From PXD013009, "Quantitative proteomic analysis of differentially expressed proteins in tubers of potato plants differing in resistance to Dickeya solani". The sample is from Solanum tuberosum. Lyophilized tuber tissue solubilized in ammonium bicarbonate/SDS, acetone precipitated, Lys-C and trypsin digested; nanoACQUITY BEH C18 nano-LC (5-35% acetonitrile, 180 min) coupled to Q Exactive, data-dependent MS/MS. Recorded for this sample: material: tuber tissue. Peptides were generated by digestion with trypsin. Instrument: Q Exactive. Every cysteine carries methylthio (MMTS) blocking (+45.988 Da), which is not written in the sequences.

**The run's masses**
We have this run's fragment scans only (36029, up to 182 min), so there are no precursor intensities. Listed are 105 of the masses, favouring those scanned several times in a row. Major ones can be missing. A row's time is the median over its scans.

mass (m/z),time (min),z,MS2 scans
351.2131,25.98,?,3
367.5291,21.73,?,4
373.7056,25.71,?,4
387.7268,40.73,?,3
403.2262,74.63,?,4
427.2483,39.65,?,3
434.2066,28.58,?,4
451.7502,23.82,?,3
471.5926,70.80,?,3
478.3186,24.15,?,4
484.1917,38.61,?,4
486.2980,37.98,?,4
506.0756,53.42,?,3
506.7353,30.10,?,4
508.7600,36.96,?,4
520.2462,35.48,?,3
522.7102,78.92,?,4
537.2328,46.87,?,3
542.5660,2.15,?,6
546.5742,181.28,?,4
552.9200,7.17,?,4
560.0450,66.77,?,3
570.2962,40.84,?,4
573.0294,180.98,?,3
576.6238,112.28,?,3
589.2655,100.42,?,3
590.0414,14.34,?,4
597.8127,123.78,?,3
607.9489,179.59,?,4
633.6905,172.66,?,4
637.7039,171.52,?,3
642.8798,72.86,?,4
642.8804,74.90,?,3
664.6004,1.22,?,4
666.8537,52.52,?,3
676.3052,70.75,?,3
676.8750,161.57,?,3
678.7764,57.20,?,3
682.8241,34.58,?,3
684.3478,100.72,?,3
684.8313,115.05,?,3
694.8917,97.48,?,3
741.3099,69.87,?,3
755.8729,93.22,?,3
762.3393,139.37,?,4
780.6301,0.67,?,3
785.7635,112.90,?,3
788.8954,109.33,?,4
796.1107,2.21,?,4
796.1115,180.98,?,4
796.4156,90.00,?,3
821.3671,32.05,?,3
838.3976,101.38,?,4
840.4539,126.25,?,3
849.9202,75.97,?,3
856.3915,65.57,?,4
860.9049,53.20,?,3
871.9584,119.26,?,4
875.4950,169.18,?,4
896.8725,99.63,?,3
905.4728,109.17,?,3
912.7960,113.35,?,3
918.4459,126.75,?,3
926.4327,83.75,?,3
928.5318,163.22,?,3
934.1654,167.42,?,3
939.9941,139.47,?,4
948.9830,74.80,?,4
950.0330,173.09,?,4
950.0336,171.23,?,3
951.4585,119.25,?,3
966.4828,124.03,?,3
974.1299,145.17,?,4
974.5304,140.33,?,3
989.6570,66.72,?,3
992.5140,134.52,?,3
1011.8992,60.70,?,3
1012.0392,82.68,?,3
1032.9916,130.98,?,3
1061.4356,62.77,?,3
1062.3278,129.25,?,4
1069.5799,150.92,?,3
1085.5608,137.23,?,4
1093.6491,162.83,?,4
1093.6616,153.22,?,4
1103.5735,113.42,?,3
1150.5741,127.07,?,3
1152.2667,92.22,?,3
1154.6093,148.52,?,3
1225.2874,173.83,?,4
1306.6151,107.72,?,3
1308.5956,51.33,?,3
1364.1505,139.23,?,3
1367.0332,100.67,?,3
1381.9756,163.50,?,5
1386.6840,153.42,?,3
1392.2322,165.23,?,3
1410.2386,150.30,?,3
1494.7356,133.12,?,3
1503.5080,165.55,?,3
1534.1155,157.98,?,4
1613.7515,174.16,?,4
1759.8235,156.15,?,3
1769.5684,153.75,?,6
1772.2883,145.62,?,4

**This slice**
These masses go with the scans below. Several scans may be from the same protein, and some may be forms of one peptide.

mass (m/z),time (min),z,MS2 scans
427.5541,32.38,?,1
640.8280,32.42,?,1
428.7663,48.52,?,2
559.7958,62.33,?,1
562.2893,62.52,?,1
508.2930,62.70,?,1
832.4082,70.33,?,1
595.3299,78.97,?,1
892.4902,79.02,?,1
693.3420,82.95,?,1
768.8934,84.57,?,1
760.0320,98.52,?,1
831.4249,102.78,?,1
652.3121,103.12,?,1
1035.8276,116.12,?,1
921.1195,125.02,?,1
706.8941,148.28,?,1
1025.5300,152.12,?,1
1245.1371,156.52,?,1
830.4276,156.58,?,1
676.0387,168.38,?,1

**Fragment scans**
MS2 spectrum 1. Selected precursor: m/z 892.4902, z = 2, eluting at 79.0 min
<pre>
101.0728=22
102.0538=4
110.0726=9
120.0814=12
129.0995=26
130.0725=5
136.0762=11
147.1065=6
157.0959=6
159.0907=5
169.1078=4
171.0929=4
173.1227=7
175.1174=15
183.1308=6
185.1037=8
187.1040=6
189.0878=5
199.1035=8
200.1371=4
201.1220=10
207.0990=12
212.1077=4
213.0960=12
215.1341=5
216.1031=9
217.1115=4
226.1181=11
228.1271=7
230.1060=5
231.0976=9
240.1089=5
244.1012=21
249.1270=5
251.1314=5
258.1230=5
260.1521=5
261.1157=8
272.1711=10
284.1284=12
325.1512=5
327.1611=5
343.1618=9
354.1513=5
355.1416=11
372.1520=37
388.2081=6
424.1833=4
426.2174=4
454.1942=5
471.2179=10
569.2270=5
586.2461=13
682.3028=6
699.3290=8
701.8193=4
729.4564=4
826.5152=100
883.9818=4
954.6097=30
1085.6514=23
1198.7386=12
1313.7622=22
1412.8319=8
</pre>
Assignment: NEQVDLMKPGATVILR (prob. 0.99)
Ions assigned: 826.5152 [y8]; 372.1520 [b3]; 954.6097 [y9]; 1085.6514 [y10]; 1313.7622 [y12]; 175.1174 [y1]; 586.2461 [b5]; 1198.7386 [y11]; 226.1181 [PGA internal]; 471.2179 [b4]; 201.1220 [TV internal]; 343.1618 [QVD internal]; 1412.8319 [y13]; 699.3290 [b6]; 682.3028 [b6-NH3]; 454.1942 [b4-NH3]; 729.4564 [y7]; 102.0538 [imm E]; 883.9818 [prec-NH3++]

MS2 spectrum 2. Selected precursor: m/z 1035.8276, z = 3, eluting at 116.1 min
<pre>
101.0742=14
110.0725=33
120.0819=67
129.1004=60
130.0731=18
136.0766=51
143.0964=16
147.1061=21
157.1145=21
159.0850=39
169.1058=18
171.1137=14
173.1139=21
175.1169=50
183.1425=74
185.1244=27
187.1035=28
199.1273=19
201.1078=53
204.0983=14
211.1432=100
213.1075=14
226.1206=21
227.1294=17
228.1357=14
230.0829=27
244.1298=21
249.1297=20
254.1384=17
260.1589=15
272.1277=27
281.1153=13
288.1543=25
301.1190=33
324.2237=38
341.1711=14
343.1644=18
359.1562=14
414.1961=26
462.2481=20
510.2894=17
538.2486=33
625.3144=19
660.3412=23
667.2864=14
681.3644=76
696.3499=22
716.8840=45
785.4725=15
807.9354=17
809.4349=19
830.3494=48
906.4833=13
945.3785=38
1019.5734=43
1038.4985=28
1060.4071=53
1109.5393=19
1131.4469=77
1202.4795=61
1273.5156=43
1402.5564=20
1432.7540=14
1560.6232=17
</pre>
Assignment: IPIPAGHVYAINDALSAEAAADDYETCLR (prob. 0.99)
Ions assigned: 211.1432 [b2]; 1131.4469 [y9]; 681.3644 [b13++]; 1202.4795 [y10]; 1060.4071 [y8]; 136.0766 [imm Y]; 175.1169 [y1]; 830.3494 [y6]; 716.8840 [b14++]; 1019.5734 [b10]; 1273.5156 [y11]; 324.2237 [b3]; 945.3785 [y7]; 110.0725 [imm H]; 538.2486 [y4]; 414.1961 [AIND internal]; 1402.5564 [y12]; 462.2481 [PAGHV internal]; 510.2894 [b10++]; 1560.6232 [y14]; 807.9354 [b16-H2O++]; 785.4725 [b8]; 359.1562 [SAEA internal]; 1432.7540 [b14]; 667.2864 [y5]; 228.1357 [IN internal]

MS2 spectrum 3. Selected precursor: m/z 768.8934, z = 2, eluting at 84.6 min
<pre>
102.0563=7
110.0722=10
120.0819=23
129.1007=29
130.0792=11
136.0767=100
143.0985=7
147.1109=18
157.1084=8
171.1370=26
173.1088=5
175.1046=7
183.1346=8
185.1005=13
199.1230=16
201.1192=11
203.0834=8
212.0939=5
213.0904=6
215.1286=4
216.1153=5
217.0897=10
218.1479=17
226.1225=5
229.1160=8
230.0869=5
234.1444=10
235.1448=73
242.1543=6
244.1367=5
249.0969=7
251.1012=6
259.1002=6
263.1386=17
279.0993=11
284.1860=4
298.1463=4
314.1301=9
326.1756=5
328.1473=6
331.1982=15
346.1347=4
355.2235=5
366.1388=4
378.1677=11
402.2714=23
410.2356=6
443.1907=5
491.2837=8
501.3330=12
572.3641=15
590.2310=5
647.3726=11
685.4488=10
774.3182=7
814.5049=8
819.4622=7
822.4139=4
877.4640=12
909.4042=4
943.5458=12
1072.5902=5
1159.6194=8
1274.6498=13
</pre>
Assignment: VYDSEEELAVALAK (prob. 0.99)
Ions assigned: 136.0767 [imm Y]; 235.1448 [a2]; 129.1007 [y1-H2O]; 402.2714 [y4]; 147.1109 [y1]; 263.1386 [b2]; 218.1479 [y2]; 1274.6498 [y12]; 943.5458 [y9]; 501.3330 [y5]; 378.1677 [b3]; 279.0993 [YD internal]; 814.5049 [y8]; 1159.6194 [y11]; 102.0563 [imm E]; 251.1012 [YD-CO internal]; 1072.5902 [y10]

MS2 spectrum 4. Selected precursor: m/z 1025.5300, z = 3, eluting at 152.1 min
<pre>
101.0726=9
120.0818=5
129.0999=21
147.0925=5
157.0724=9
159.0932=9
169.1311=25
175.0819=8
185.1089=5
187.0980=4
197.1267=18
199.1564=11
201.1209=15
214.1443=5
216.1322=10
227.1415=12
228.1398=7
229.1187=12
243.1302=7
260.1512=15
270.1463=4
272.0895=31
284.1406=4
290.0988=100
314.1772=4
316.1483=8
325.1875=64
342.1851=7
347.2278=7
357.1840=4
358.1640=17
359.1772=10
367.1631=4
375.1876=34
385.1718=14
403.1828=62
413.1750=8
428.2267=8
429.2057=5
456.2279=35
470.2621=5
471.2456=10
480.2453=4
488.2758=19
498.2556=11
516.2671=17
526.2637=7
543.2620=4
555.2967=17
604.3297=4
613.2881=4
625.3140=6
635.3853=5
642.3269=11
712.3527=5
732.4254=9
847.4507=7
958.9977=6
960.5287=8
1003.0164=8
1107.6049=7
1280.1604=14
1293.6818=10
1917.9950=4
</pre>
Assignment: SSDLLPVQMVSPEGELVWFLDKDAASKL (prob. 0.90)
Ions assigned: 290.0988 [b3]; 325.1875 [PVQ internal]; 403.1828 [b4]; 456.2279 [PVQM internal]; 375.1876 [a4]; 272.0895 [b3-H2O]; 197.1267 [PV internal]; 555.2967 [PVQMV internal]; 516.2671 [b5]; 201.1209 [y4-NH3++]; 385.1718 [b4-H2O]; 1280.1604 [y23++]; 229.1187 [DL internal]; 642.3269 [PVQMVS internal]; 498.2556 [b5-H2O]; 1293.6818 [y11]; 216.1322 [SK internal]; 359.1772 [VQM internal]; 732.4254 [y7]; 159.0932 [imm W]; 316.1483 [SDL internal]; 960.5287 [y9]; 1003.0164 [y18++]; 1107.6049 [y10]; 847.4507 [y8]; 347.2278 [y3]; 120.0818 [imm F]; 604.3297 [y6]; 1917.9950 [y17]

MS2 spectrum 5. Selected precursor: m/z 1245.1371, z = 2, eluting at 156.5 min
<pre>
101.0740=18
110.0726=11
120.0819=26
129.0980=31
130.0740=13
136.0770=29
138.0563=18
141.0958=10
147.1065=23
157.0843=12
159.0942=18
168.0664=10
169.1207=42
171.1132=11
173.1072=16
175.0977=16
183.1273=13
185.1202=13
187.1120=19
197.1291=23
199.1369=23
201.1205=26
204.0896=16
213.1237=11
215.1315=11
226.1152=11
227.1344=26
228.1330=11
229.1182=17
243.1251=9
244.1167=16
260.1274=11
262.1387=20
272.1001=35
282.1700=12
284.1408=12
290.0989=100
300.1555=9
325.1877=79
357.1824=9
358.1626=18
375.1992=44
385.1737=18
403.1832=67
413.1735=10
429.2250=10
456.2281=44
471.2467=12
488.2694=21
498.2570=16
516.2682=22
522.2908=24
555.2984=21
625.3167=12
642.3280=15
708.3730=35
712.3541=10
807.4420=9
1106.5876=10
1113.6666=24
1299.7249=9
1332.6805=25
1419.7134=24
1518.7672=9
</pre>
Against scan 4, this peptide measures about 585.31 Da lighter. Recurring here: that scan's b3, b4 and b5. Moved by the same mass: scan 4's y8 to 262.1387 (y2 here), y10 to 522.2908 (y4 here), y11 to 708.3730 (y5 here), y17 to 1332.6805 (y11 here).
Assignment: SSDLLPVQMVSPEGELVWFLDK (prob. 0.99)
Ions assigned: 290.0989 [b3]; 325.1877 [PVQ internal]; 403.1832 [b4]; 456.2281 [PVQM internal]; 708.3730 [y5]; 120.0819 [imm F]; 1332.6805 [y11]; 1419.7134 [y12]; 522.2908 [y4]; 516.2682 [b5]; 488.2694 [a5]; 555.2984 [PVQMV internal]; 262.1387 [y2]; 159.0942 [imm W]; 385.1737 [b4-H2O]; 498.2570 [b5-H2O]; 642.3280 [PVQMVS internal]; 625.3167 [PEGELV internal]; 1106.5876 [y9]; 1518.7672 [y13]; 300.1555 [GEL internal]; 807.4420 [y6]

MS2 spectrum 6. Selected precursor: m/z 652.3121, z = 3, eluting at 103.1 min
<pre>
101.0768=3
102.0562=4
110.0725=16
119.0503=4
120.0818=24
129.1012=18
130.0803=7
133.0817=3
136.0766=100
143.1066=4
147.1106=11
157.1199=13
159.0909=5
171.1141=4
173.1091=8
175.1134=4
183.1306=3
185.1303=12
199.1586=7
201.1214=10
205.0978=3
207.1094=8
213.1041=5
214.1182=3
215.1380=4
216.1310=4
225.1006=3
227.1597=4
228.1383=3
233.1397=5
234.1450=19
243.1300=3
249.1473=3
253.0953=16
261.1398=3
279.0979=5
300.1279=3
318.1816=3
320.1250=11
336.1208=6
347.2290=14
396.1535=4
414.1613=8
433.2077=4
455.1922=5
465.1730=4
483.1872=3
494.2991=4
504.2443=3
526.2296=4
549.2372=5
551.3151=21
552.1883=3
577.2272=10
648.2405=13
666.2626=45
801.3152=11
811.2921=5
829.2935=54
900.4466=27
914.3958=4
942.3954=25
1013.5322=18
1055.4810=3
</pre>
Assignment: DHPDSNYLLAYDGFLSK (prob. 0.99)
Ions assigned: 136.0766 [imm Y]; 900.4466 [y8]; 942.3954 [b8]; 120.0818 [imm F]; 551.3151 [y5]; 234.1450 [y2]; 129.1012 [y1-H2O]; 1013.5322 [y9]; 110.0725 [imm H]; 253.0953 [b2]; 347.2290 [y3]; 648.2405 [b6-H2O]; 185.1303 [LA internal]; 147.1106 [y1]; 320.1250 [DGF internal]; 577.2272 [PDSNY internal]; 201.1214 [LS internal]; 414.1613 [PDSN internal]; 336.1208 [YDG internal]; 279.0979 [YD internal]; 465.1730 [b4]; 433.2077 [DGFL internal]; 914.3958 [a8]; 494.2991 [y4]; 1055.4810 [b9]; 205.0978 [GF internal]; 318.1816 [GFL internal]; 483.1872 [YDGF internal]; 225.1006 [a2]

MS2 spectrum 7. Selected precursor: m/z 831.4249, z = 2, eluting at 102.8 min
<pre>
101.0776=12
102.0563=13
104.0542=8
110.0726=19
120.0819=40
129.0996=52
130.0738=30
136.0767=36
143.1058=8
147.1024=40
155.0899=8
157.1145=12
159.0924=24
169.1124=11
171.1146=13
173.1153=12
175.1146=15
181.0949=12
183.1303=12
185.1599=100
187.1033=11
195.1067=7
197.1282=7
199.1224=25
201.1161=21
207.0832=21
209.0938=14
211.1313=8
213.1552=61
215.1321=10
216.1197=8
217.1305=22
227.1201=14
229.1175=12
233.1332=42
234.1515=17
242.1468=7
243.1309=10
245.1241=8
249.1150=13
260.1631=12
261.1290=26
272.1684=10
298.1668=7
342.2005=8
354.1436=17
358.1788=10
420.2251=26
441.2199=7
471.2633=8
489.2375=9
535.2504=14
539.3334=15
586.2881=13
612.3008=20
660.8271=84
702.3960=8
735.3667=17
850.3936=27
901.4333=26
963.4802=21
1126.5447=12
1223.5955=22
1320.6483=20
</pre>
Assignment: LVEPPYIDSIDWSK (prob. 0.99)
Ions assigned: 660.8271 [y11++]; 136.0767 [imm Y]; 850.3936 [y7]; 420.2251 [y3]; 159.0924 [imm W]; 1223.5955 [y10]; 963.4802 [y8]; 612.3008 [y10++]; 1320.6483 [y11]; 735.3667 [y6]; 535.2504 [y4]; 586.2881 [PPYID internal]; 102.0563 [imm E]; 1126.5447 [y9]; 358.1788 [PPY internal]; 489.2375 [PYID internal]; 471.2633 [PPYI internal]; 342.2005 [b3]

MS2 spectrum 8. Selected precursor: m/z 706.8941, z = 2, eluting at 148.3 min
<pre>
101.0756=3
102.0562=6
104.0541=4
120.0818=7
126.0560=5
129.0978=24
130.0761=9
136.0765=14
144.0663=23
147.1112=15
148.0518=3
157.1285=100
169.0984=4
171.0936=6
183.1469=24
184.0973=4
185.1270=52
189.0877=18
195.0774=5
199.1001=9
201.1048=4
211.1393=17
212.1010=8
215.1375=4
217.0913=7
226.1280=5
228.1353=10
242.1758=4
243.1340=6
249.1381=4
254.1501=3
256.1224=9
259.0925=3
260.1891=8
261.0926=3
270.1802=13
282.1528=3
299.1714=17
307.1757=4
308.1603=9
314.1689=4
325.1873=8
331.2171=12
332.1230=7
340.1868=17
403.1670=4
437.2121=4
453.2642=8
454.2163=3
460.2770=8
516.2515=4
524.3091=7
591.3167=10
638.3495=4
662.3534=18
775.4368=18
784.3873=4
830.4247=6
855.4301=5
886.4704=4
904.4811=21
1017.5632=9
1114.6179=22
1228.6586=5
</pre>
Assignment: AINPLELAMEALK (prob. 0.99)
Ions assigned: 185.1270 [b2]; 1114.6179 [y10]; 904.4811 [y8]; 775.4368 [y7]; 662.3534 [y6]; 299.1714 [b3]; 340.1868 [PLE internal]; 147.1112 [y1]; 591.3167 [y5]; 1017.5632 [y9]; 325.1873 [INP internal]; 460.2770 [y4]; 524.3091 [PLELA internal]; 102.0562 [imm E]; 1228.6586 [y11]; 886.4704 [y8-H2O]; 403.1670 [AMEA internal]; 104.0541 [imm M]; 638.3495 [b6]; 314.1689 [ELA internal]

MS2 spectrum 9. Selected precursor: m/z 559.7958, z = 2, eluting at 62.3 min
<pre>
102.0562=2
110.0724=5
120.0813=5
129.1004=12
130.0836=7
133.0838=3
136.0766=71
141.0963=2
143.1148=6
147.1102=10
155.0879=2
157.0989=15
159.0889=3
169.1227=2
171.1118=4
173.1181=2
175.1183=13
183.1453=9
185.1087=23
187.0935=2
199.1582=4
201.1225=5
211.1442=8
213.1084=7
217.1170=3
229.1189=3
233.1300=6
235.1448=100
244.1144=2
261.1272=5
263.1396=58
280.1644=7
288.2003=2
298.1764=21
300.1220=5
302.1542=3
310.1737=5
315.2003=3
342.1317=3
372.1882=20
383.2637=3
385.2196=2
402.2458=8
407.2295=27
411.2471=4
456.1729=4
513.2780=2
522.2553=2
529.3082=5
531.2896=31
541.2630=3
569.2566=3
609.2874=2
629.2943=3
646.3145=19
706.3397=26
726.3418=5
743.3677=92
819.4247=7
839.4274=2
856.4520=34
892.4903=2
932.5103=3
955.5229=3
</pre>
Assignment: YVLPDENLR (prob. 0.99)
Ions assigned: 235.1448 [a2]; 743.3677 [y6]; 136.0766 [imm Y]; 263.1396 [b2]; 856.4520 [y7]; 531.2896 [y4]; 372.1882 [y6++]; 646.3145 [y5]; 175.1183 [y1]; 211.1442 [LP internal]; 402.2458 [y3]; 726.3418 [y6-NH3]; 456.1729 [PDEN internal]; 955.5229 [y8]; 569.2566 [PDENL internal]; 629.2943 [y5-NH3]; 342.1317 [PDE internal]; 288.2003 [y2]; 385.2196 [y3-NH3]; 102.0562 [imm E]; 839.4274 [y7-NH3]; 513.2780 [y4-H2O]

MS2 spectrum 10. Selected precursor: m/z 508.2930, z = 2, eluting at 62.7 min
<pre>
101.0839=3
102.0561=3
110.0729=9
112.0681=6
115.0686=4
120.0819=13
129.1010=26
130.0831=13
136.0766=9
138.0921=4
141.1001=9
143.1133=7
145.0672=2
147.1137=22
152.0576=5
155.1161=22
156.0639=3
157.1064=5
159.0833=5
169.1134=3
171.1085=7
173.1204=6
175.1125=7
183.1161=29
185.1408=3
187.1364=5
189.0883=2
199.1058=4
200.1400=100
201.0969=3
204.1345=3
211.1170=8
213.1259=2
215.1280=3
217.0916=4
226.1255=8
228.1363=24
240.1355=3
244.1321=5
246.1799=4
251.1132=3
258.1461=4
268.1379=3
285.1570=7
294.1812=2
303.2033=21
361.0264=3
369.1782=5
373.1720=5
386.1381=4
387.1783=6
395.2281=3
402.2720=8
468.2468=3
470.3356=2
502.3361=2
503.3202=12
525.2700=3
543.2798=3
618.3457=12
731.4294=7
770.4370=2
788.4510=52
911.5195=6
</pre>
Assignment: NLGLDTVGVK (prob. 0.99)
Ions assigned: 200.1400 [a2]; 788.4510 [y8]; 129.1010 [y1-H2O]; 228.1363 [b2]; 147.1137 [y1]; 303.2033 [y3]; 618.3457 [y6]; 503.3202 [y5]; 402.2720 [y4]; 285.1570 [b3]; 731.4294 [y7]; 373.1720 [DTVG internal]; 246.1799 [y2]; 258.1461 [TVG internal]; 240.1355 [TVG-H2O internal]; 770.4370 [y8-H2O]

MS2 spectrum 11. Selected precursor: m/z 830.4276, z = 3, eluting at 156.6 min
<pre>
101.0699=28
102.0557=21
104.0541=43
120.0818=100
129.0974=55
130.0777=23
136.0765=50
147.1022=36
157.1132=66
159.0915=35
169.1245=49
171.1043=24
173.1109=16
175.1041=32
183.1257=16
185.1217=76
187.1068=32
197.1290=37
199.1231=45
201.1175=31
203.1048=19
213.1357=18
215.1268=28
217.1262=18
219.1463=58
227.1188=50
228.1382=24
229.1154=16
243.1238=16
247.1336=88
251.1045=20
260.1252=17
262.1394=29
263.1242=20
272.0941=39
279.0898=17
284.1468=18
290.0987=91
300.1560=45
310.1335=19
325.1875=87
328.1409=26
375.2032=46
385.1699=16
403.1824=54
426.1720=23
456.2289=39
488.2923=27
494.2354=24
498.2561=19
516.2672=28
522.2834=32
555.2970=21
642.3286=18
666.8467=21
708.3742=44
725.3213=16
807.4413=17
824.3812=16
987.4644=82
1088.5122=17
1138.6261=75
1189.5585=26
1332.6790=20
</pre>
Same neutral mass as scan 5, in a different charge state and at about the same time. The peaks in common include that scan's b3, b4, b5, y2, y5, y6 and y11.
Assignment: SSDLLPVQMVSPEGELVWFLDK (prob. 0.90)
Ions assigned: 120.0818 [imm F]; 290.0987 [b3]; 325.1875 [PVQ internal]; 403.1824 [b4]; 300.1560 [GEL internal]; 708.3742 [y5]; 104.0541 [imm M]; 456.2289 [PVQM internal]; 159.0915 [imm W]; 262.1394 [y2]; 101.0699 [imm Q]; 516.2672 [b5]; 102.0557 [imm E]; 666.8467 [y11++]; 555.2970 [PVQMV internal]; 1332.6790 [y11]; 498.2561 [b5-H2O]; 642.3286 [PVQMVS internal]; 807.4413 [y6]; 385.1699 [b4-H2O]

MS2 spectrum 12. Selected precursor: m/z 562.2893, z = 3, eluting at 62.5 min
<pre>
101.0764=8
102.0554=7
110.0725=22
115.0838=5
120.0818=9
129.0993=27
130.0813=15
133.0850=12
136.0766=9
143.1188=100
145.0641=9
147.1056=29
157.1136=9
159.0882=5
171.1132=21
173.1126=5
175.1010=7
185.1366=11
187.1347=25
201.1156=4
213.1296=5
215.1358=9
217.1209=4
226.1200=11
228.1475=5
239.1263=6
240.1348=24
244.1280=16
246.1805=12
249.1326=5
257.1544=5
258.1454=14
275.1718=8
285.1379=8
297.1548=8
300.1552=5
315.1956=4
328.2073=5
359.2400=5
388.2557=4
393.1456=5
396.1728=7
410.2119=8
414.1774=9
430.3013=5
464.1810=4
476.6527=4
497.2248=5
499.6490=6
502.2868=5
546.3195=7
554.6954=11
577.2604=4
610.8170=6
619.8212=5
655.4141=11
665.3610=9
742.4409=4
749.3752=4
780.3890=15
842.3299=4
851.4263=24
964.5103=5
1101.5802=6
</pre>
Assignment: GIEFHTEESPQAIVK (prob. 0.99)
Ions assigned: 143.1188 [a2]; 110.0725 [imm H]; 171.1132 [b2]; 246.1805 [y2]; 655.4141 [y6]; 120.0818 [imm F]; 414.1774 [EFH internal]; 297.1548 [PQA internal]; 102.0554 [imm E]; 1101.5802 [y10]; 610.8170 [y11-H2O++]; 430.3013 [y4]; 619.8212 [y11++]; 328.2073 [y6++]; 300.1552 [b3]; 742.4409 [y7]; 749.3752 [y13-NH3++]

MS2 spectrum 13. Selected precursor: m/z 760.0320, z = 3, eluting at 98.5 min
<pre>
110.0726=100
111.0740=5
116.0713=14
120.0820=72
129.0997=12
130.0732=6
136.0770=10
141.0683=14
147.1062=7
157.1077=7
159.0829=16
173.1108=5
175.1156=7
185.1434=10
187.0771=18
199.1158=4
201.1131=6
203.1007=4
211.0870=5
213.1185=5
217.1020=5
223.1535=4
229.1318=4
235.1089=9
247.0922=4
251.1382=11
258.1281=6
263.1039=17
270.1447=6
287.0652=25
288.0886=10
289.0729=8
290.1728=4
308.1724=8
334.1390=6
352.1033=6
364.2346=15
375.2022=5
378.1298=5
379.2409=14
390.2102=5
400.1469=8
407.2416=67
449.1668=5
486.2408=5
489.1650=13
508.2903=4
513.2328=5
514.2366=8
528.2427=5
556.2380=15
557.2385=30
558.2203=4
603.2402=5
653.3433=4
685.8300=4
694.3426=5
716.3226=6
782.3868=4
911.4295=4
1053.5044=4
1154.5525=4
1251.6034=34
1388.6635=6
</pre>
Assignment: ADFDATVGIHPTAAEEFVTMR (prob. 0.99)
Ions assigned: 110.0726 [imm H]; 120.0820 [imm F]; 407.2416 [VGIH internal]; 1251.6034 [y11]; 308.1724 [GIH internal]; 157.1077 [y1-H2O]; 270.1447 [PTA internal]; 334.1390 [b3]; 1388.6635 [y12]; 378.1298 [DFD internal]; 603.2402 [b6-H2O]; 449.1668 [b4]; 653.3433 [y5]; 1154.5525 [y10]; 685.8300 [y12-H2O++]; 1053.5044 [y9]; 782.3868 [y6]; 911.4295 [y7]

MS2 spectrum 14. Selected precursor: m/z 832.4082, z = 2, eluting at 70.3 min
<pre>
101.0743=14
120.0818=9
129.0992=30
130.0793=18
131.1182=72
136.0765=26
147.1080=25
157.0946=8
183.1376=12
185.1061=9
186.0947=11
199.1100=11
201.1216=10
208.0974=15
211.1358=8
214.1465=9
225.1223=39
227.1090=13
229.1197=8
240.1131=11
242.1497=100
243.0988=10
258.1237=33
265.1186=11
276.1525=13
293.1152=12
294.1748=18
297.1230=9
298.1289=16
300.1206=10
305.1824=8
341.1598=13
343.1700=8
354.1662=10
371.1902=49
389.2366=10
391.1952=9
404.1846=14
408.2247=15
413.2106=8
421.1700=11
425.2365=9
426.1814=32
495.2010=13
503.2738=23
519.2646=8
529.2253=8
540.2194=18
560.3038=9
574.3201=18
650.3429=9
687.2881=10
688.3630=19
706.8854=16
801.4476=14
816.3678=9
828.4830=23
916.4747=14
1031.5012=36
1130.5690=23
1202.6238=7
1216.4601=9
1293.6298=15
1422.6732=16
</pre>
Assignment: LQEYVDDLNANIEK (prob. 0.99)
Ions assigned: 242.1497 [b2]; 371.1902 [b3]; 225.1223 [b2-NH3]; 1031.5012 [y9]; 136.0765 [imm Y]; 1130.5690 [y10]; 688.3630 [y6]; 574.3201 [y5]; 1422.6732 [y12]; 1293.6298 [y11]; 801.4476 [y7]; 916.4747 [y8]; 276.1525 [y2]; 421.1700 [QEY internal]; 389.2366 [y3]; 354.1662 [b3-NH3]; 413.2106 [LNAN internal]

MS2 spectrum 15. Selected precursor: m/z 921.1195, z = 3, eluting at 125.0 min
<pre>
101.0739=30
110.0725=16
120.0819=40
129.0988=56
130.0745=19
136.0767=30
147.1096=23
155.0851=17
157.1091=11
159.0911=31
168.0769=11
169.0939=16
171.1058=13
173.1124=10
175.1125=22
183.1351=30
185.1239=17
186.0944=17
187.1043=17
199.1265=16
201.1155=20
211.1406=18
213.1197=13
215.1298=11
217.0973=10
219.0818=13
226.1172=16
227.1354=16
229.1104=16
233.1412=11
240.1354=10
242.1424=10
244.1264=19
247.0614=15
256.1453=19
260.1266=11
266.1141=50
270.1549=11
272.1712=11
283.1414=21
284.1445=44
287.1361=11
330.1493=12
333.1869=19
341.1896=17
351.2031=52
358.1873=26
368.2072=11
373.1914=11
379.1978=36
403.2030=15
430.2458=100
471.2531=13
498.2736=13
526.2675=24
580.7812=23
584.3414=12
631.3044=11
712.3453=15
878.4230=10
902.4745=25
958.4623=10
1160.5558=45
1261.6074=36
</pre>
Assignment: QGPLFWIDTADKQPCIGTGGSIPWK (prob. 0.90)
Ions assigned: 430.2458 [y3]; 266.1141 [b3-NH3]; 120.0819 [imm F]; 1261.6074 [y12]; 379.1978 [b4-NH3]; 159.0911 [imm W]; 902.4745 [y9]; 526.2675 [b5-NH3]; 283.1414 [b3]; 333.1869 [y2]; 712.3453 [b6-NH3]; 272.1712 [y4++]; 631.3044 [y12++]; 168.0769 [b2-H2O]

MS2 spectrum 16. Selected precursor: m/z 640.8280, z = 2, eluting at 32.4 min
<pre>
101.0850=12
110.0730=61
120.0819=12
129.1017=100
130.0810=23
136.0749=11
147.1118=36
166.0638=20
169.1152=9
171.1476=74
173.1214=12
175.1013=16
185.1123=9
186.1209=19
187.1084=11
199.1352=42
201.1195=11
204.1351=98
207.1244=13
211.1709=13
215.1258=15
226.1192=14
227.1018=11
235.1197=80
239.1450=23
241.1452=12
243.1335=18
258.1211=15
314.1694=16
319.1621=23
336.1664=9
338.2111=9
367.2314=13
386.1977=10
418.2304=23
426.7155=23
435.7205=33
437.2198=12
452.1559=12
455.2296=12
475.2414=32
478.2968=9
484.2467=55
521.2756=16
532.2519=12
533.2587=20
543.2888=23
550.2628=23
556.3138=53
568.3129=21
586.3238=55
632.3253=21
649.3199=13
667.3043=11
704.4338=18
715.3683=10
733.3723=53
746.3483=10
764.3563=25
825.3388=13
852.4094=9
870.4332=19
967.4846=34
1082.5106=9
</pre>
Assignment: VVDPHTVDVDGK (prob. 0.99)
Ions assigned: 129.1017 [y1-H2O]; 204.1351 [y2]; 235.1197 [PH internal]; 171.1476 [a2]; 110.0730 [imm H]; 484.2467 [y9++]; 733.3723 [y7]; 147.1118 [y1]; 967.4846 [y9]; 435.7205 [y8++]; 475.2414 [y9-H2O++]; 418.2304 [y4]; 550.2628 [PHTVD internal]; 426.7155 [y8-H2O++]; 319.1621 [y3]; 632.3253 [y6]; 533.2587 [y5]; 870.4332 [y8]; 314.1694 [b3]; 207.1244 [PH-CO internal]; 187.1084 [y2-NH3]; 715.3683 [y7-H2O]; 336.1664 [PHT internal]; 1082.5106 [y10]

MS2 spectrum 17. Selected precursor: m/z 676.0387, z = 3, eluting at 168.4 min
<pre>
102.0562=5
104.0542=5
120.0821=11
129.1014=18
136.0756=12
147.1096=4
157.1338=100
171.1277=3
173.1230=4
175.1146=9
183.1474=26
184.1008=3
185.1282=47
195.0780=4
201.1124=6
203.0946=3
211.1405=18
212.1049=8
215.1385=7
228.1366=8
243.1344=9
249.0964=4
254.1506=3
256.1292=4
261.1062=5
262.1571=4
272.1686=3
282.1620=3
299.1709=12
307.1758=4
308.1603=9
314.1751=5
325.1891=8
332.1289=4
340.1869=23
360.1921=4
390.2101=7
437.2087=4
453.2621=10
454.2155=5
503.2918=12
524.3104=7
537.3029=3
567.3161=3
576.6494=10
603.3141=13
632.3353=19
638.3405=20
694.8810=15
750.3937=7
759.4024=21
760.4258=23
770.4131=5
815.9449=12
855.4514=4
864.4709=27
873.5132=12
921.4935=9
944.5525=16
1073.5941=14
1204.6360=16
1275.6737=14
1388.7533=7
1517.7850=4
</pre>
Compared with scan 8, the neutral mass is about 613.32 Da heavier. Recurring here: that scan's b2 and b3. Moved by the same mass: that scan's y1 to 760.4258 (y6 here), y4 to 1073.5941 (y9 here), y5 to 1204.6360 (y10 here), y6 to 1275.6737 (y11 here), y7 to 1388.7533 (y12 here).
Assignment: AINPLELAMEALKEIQSR (prob. 0.99)
Ions assigned: 157.1338 [a2]; 185.1282 [b2]; 864.4709 [y15++]; 340.1869 [PLE internal]; 760.4258 [y6]; 759.4024 [y13++]; 632.3353 [y5]; 944.5525 [y8]; 1204.6360 [y10]; 694.8810 [y12++]; 1073.5941 [y9]; 1275.6737 [y11]; 873.5132 [y7]; 503.2918 [y4]; 299.1709 [b3]; 815.9449 [y14++]; 576.6494 [y15+++]; 921.4935 [y16++]; 308.1603 [y5-NH3++]; 243.1344 [LE internal]; 325.1891 [INP internal]; 212.1049 [NP internal]; 390.2101 [y3]; 1388.7533 [y12]; 215.1385 [LE-CO internal]; 750.3937 [y13-H2O++]; 524.3104 [PLELA internal]; 104.0542 [imm M]; 102.0562 [imm E]; 332.1289 [AME internal]; 1517.7850 [y13]; 537.3029 [y9++]

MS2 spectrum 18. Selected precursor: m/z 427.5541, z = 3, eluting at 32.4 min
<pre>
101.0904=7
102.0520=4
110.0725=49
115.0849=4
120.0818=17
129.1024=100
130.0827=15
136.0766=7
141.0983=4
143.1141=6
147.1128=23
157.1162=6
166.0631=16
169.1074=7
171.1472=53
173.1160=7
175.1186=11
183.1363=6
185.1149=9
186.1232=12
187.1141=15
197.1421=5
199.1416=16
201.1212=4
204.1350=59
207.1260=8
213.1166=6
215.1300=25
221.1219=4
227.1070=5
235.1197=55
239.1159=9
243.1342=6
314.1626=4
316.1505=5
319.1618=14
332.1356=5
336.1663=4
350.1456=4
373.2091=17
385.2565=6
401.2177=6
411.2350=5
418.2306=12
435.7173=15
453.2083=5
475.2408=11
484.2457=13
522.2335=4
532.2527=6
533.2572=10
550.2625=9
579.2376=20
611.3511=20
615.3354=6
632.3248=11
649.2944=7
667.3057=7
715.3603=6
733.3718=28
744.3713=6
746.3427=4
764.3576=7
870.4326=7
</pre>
Same neutral mass as scan 16, in a different charge state and at about the same time. Shared peaks include scan 16's y3, y4, y5, y6, y7, y8, y8++ and y9++.
Assignment: VVDPHTVDVDGK (prob. 0.99)
Ions assigned: 129.1024 [y1-H2O]; 204.1350 [y2]; 171.1472 [a2]; 110.0725 [imm H]; 733.3718 [y7]; 147.1128 [y1]; 199.1416 [b2]; 435.7173 [y8++]; 319.1618 [y3]; 484.2457 [y9++]; 418.2306 [y4]; 186.1232 [y2-H2O]; 475.2408 [y9-H2O++]; 632.3248 [y6]; 533.2572 [y5]; 550.2625 [PHTVD internal]; 870.4326 [y8]; 715.3603 [y7-H2O]; 316.1505 [TVD internal]; 453.2083 [HTVD internal]; 336.1663 [PHT internal]; 350.1456 [DPH internal]

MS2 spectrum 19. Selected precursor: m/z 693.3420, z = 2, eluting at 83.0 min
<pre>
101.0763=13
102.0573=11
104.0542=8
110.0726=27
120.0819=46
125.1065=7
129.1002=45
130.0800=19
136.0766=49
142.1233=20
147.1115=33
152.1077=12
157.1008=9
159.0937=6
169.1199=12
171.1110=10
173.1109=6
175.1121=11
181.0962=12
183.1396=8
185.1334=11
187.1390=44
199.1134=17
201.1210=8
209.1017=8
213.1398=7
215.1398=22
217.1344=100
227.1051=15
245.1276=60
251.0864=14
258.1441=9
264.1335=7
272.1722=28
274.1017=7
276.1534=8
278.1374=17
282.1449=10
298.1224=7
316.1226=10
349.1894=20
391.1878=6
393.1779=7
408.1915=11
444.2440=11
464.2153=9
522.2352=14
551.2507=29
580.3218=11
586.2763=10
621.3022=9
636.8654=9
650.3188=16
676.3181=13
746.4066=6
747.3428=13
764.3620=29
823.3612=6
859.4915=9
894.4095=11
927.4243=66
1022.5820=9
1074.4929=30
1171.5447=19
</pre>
Assignment: LTPFYNVSDAMK (prob. 0.99)
Ions assigned: 927.4243 [y8]; 136.0766 [imm Y]; 120.0819 [imm F]; 147.1115 [y1]; 1074.4929 [y9]; 764.3620 [y7]; 551.2507 [y5]; 215.1398 [b2]; 349.1894 [y3]; 1171.5447 [y10]; 650.3188 [y6]; 522.2352 [PFYN internal]; 408.1915 [PFY internal]; 586.2763 [y10++]; 464.2153 [y4]; 621.3022 [PFYNV internal]; 104.0542 [imm M]; 274.1017 [SDA internal]

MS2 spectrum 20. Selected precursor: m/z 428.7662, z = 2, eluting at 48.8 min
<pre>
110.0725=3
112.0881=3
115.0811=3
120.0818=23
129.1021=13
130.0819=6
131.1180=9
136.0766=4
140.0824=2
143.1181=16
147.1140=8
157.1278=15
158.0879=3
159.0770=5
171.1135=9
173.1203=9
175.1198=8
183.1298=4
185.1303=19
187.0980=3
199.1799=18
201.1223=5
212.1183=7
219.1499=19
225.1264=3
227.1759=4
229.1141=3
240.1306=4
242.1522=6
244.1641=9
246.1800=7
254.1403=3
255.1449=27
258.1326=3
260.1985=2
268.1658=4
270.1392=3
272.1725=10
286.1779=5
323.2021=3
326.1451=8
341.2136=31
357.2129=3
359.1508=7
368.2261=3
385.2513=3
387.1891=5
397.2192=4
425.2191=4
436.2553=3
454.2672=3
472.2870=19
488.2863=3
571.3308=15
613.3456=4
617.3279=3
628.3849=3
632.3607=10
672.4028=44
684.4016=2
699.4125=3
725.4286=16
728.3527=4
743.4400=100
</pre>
Assignment: IAGLDVLR (prob. 0.30); else another sequence or form (prob. 0.70)
Ions assigned: 743.4400 [y7]; 672.4028 [y6]; 185.1303 [b2]; 725.4286 [y7-H2O]; 175.1198 [y1]; 242.1522 [b3]; 112.0881 [imm R-NH3]

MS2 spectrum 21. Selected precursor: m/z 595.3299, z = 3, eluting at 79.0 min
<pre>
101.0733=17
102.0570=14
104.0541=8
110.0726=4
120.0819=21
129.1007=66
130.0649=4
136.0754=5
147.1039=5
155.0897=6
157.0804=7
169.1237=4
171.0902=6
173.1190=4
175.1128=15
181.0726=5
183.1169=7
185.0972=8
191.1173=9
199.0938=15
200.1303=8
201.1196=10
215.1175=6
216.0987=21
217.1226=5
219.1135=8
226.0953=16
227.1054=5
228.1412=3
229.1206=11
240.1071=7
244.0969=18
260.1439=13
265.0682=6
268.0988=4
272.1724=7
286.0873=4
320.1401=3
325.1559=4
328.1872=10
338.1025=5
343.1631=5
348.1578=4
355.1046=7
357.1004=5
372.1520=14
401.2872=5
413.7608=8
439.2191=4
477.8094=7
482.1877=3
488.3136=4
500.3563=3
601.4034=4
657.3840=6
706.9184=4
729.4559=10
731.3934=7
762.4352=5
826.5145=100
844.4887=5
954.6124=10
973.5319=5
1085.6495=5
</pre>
The same neutral mass as scan 1, at another charge and at about the same time. Shared peaks include that scan's b3, y7, y8, y9 and y10.
Assignment: NEQVDLMKPGATVILR (prob. 0.99)
Ions assigned: 826.5145 [y8]; 216.0987 [a2]; 372.1520 [b3]; 729.4559 [y7]; 328.1872 [VDL internal]; 954.6124 [y9]; 104.0541 [imm M]; 413.7608 [y8++]; 477.8094 [y9++]; 657.3840 [y12++]; 1085.6495 [y10]; 343.1631 [QVD internal]; 401.2872 [y3]; 762.4352 [y14-NH3++]; 601.4034 [y5]; 706.9184 [y13++]; 500.3563 [y4]

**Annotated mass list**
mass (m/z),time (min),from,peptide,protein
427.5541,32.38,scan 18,VVDPHTVDVDGK,Glutathione reductase (M1AC63)
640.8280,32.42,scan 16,VVDPHTVDVDGK,Glutathione reductase (M1AC63)
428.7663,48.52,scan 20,IAGLDVLR (only a guess),"Uncharacterized protein (A0ABQ7WAK7), if the peptide is right"
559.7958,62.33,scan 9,YVLPDENLR,Peptidase M20 dimerisation domain-containing protein (A0ABQ7U3H6)
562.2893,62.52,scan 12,GIEFHTEESPQAIVK,Glutathione reductase (M1AC63)
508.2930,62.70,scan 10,NLGLDTVGVK,Glutathione reductase (M1AC63)
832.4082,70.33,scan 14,LQEYVDDLNANIEK,Peptidase M20 dimerisation domain-containing protein (A0ABQ7U3H6)
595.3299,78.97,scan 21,NEQVDLMKPGATVILR,Aminotransferase family protein (A0ABQ7WC81)
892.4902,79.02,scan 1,NEQVDLMKPGATVILR,Aminotransferase family protein (A0ABQ7WC81)
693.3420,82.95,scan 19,LTPFYNVSDAMK,Peptidase M20 dimerisation domain-containing protein (A0ABQ7U3H6)
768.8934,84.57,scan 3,VYDSEEELAVALAK,Probable 6-phosphogluconolactonase (A0ABQ7VGM0)
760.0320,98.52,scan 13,ADFDATVGIHPTAAEEFVTMR,Glutathione reductase (M1AC63)
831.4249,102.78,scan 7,LVEPPYIDSIDWSK,Probable 6-phosphogluconolactonase (A0ABQ7VGM0)
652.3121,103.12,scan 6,DHPDSNYLLAYDGFLSK,Probable 6-phosphogluconolactonase (A0ABQ7VGM0)
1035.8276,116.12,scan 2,IPIPAGHVYAINDALSAEAAADDYETCLR,Probable 6-phosphogluconolactonase (A0ABQ7VGM0)
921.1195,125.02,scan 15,QGPLFWIDTADKQPCIGTGGSIPWK,Peptidase M20 dimerisation domain-containing protein (A0ABQ7U3H6)
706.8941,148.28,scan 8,AINPLELAMEALK,Peptidase M20 dimerisation domain-containing protein (A0ABQ7U3H6)
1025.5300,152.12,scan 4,SSDLLPVQMVSPEGELVWFLDKDAASKL,Probable 6-phosphogluconolactonase (A0ABQ7VGM0)
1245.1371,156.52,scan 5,SSDLLPVQMVSPEGELVWFLDK,Probable 6-phosphogluconolactonase (A0ABQ7VGM0)
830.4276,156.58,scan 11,SSDLLPVQMVSPEGELVWFLDK,Probable 6-phosphogluconolactonase (A0ABQ7VGM0)
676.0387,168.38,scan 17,AINPLELAMEALKEIQSR,Peptidase M20 dimerisation domain-containing protein (A0ABQ7U3H6)

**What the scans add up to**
- Scans 2, 3, 4, 5, 6, 7 and 11: 6 peptides of Probable 6-phosphogluconolactonase (KY290_018278, A0ABQ7VGM0). These scans cover residues 79-92, 124-137, 151-196 and 294-321 of its 321 residues.
- Scans 8, 9, 14, 15, 17 and 19: 6 peptides of Peptidase M20 dimerisation domain-containing protein (KY290_034535, A0ABQ7U3H6). These scans cover residues 190-214, 230-247, 296-307, 309-322 and 332-340 of its 438 residues.
- Scans 10, 12, 13, 16 and 18: 4 peptides of Glutathione reductase (LOC102581092, M1AC63). These scans cover residues 202-213, 307-321, 354-363 and 512-532 of its 556 residues.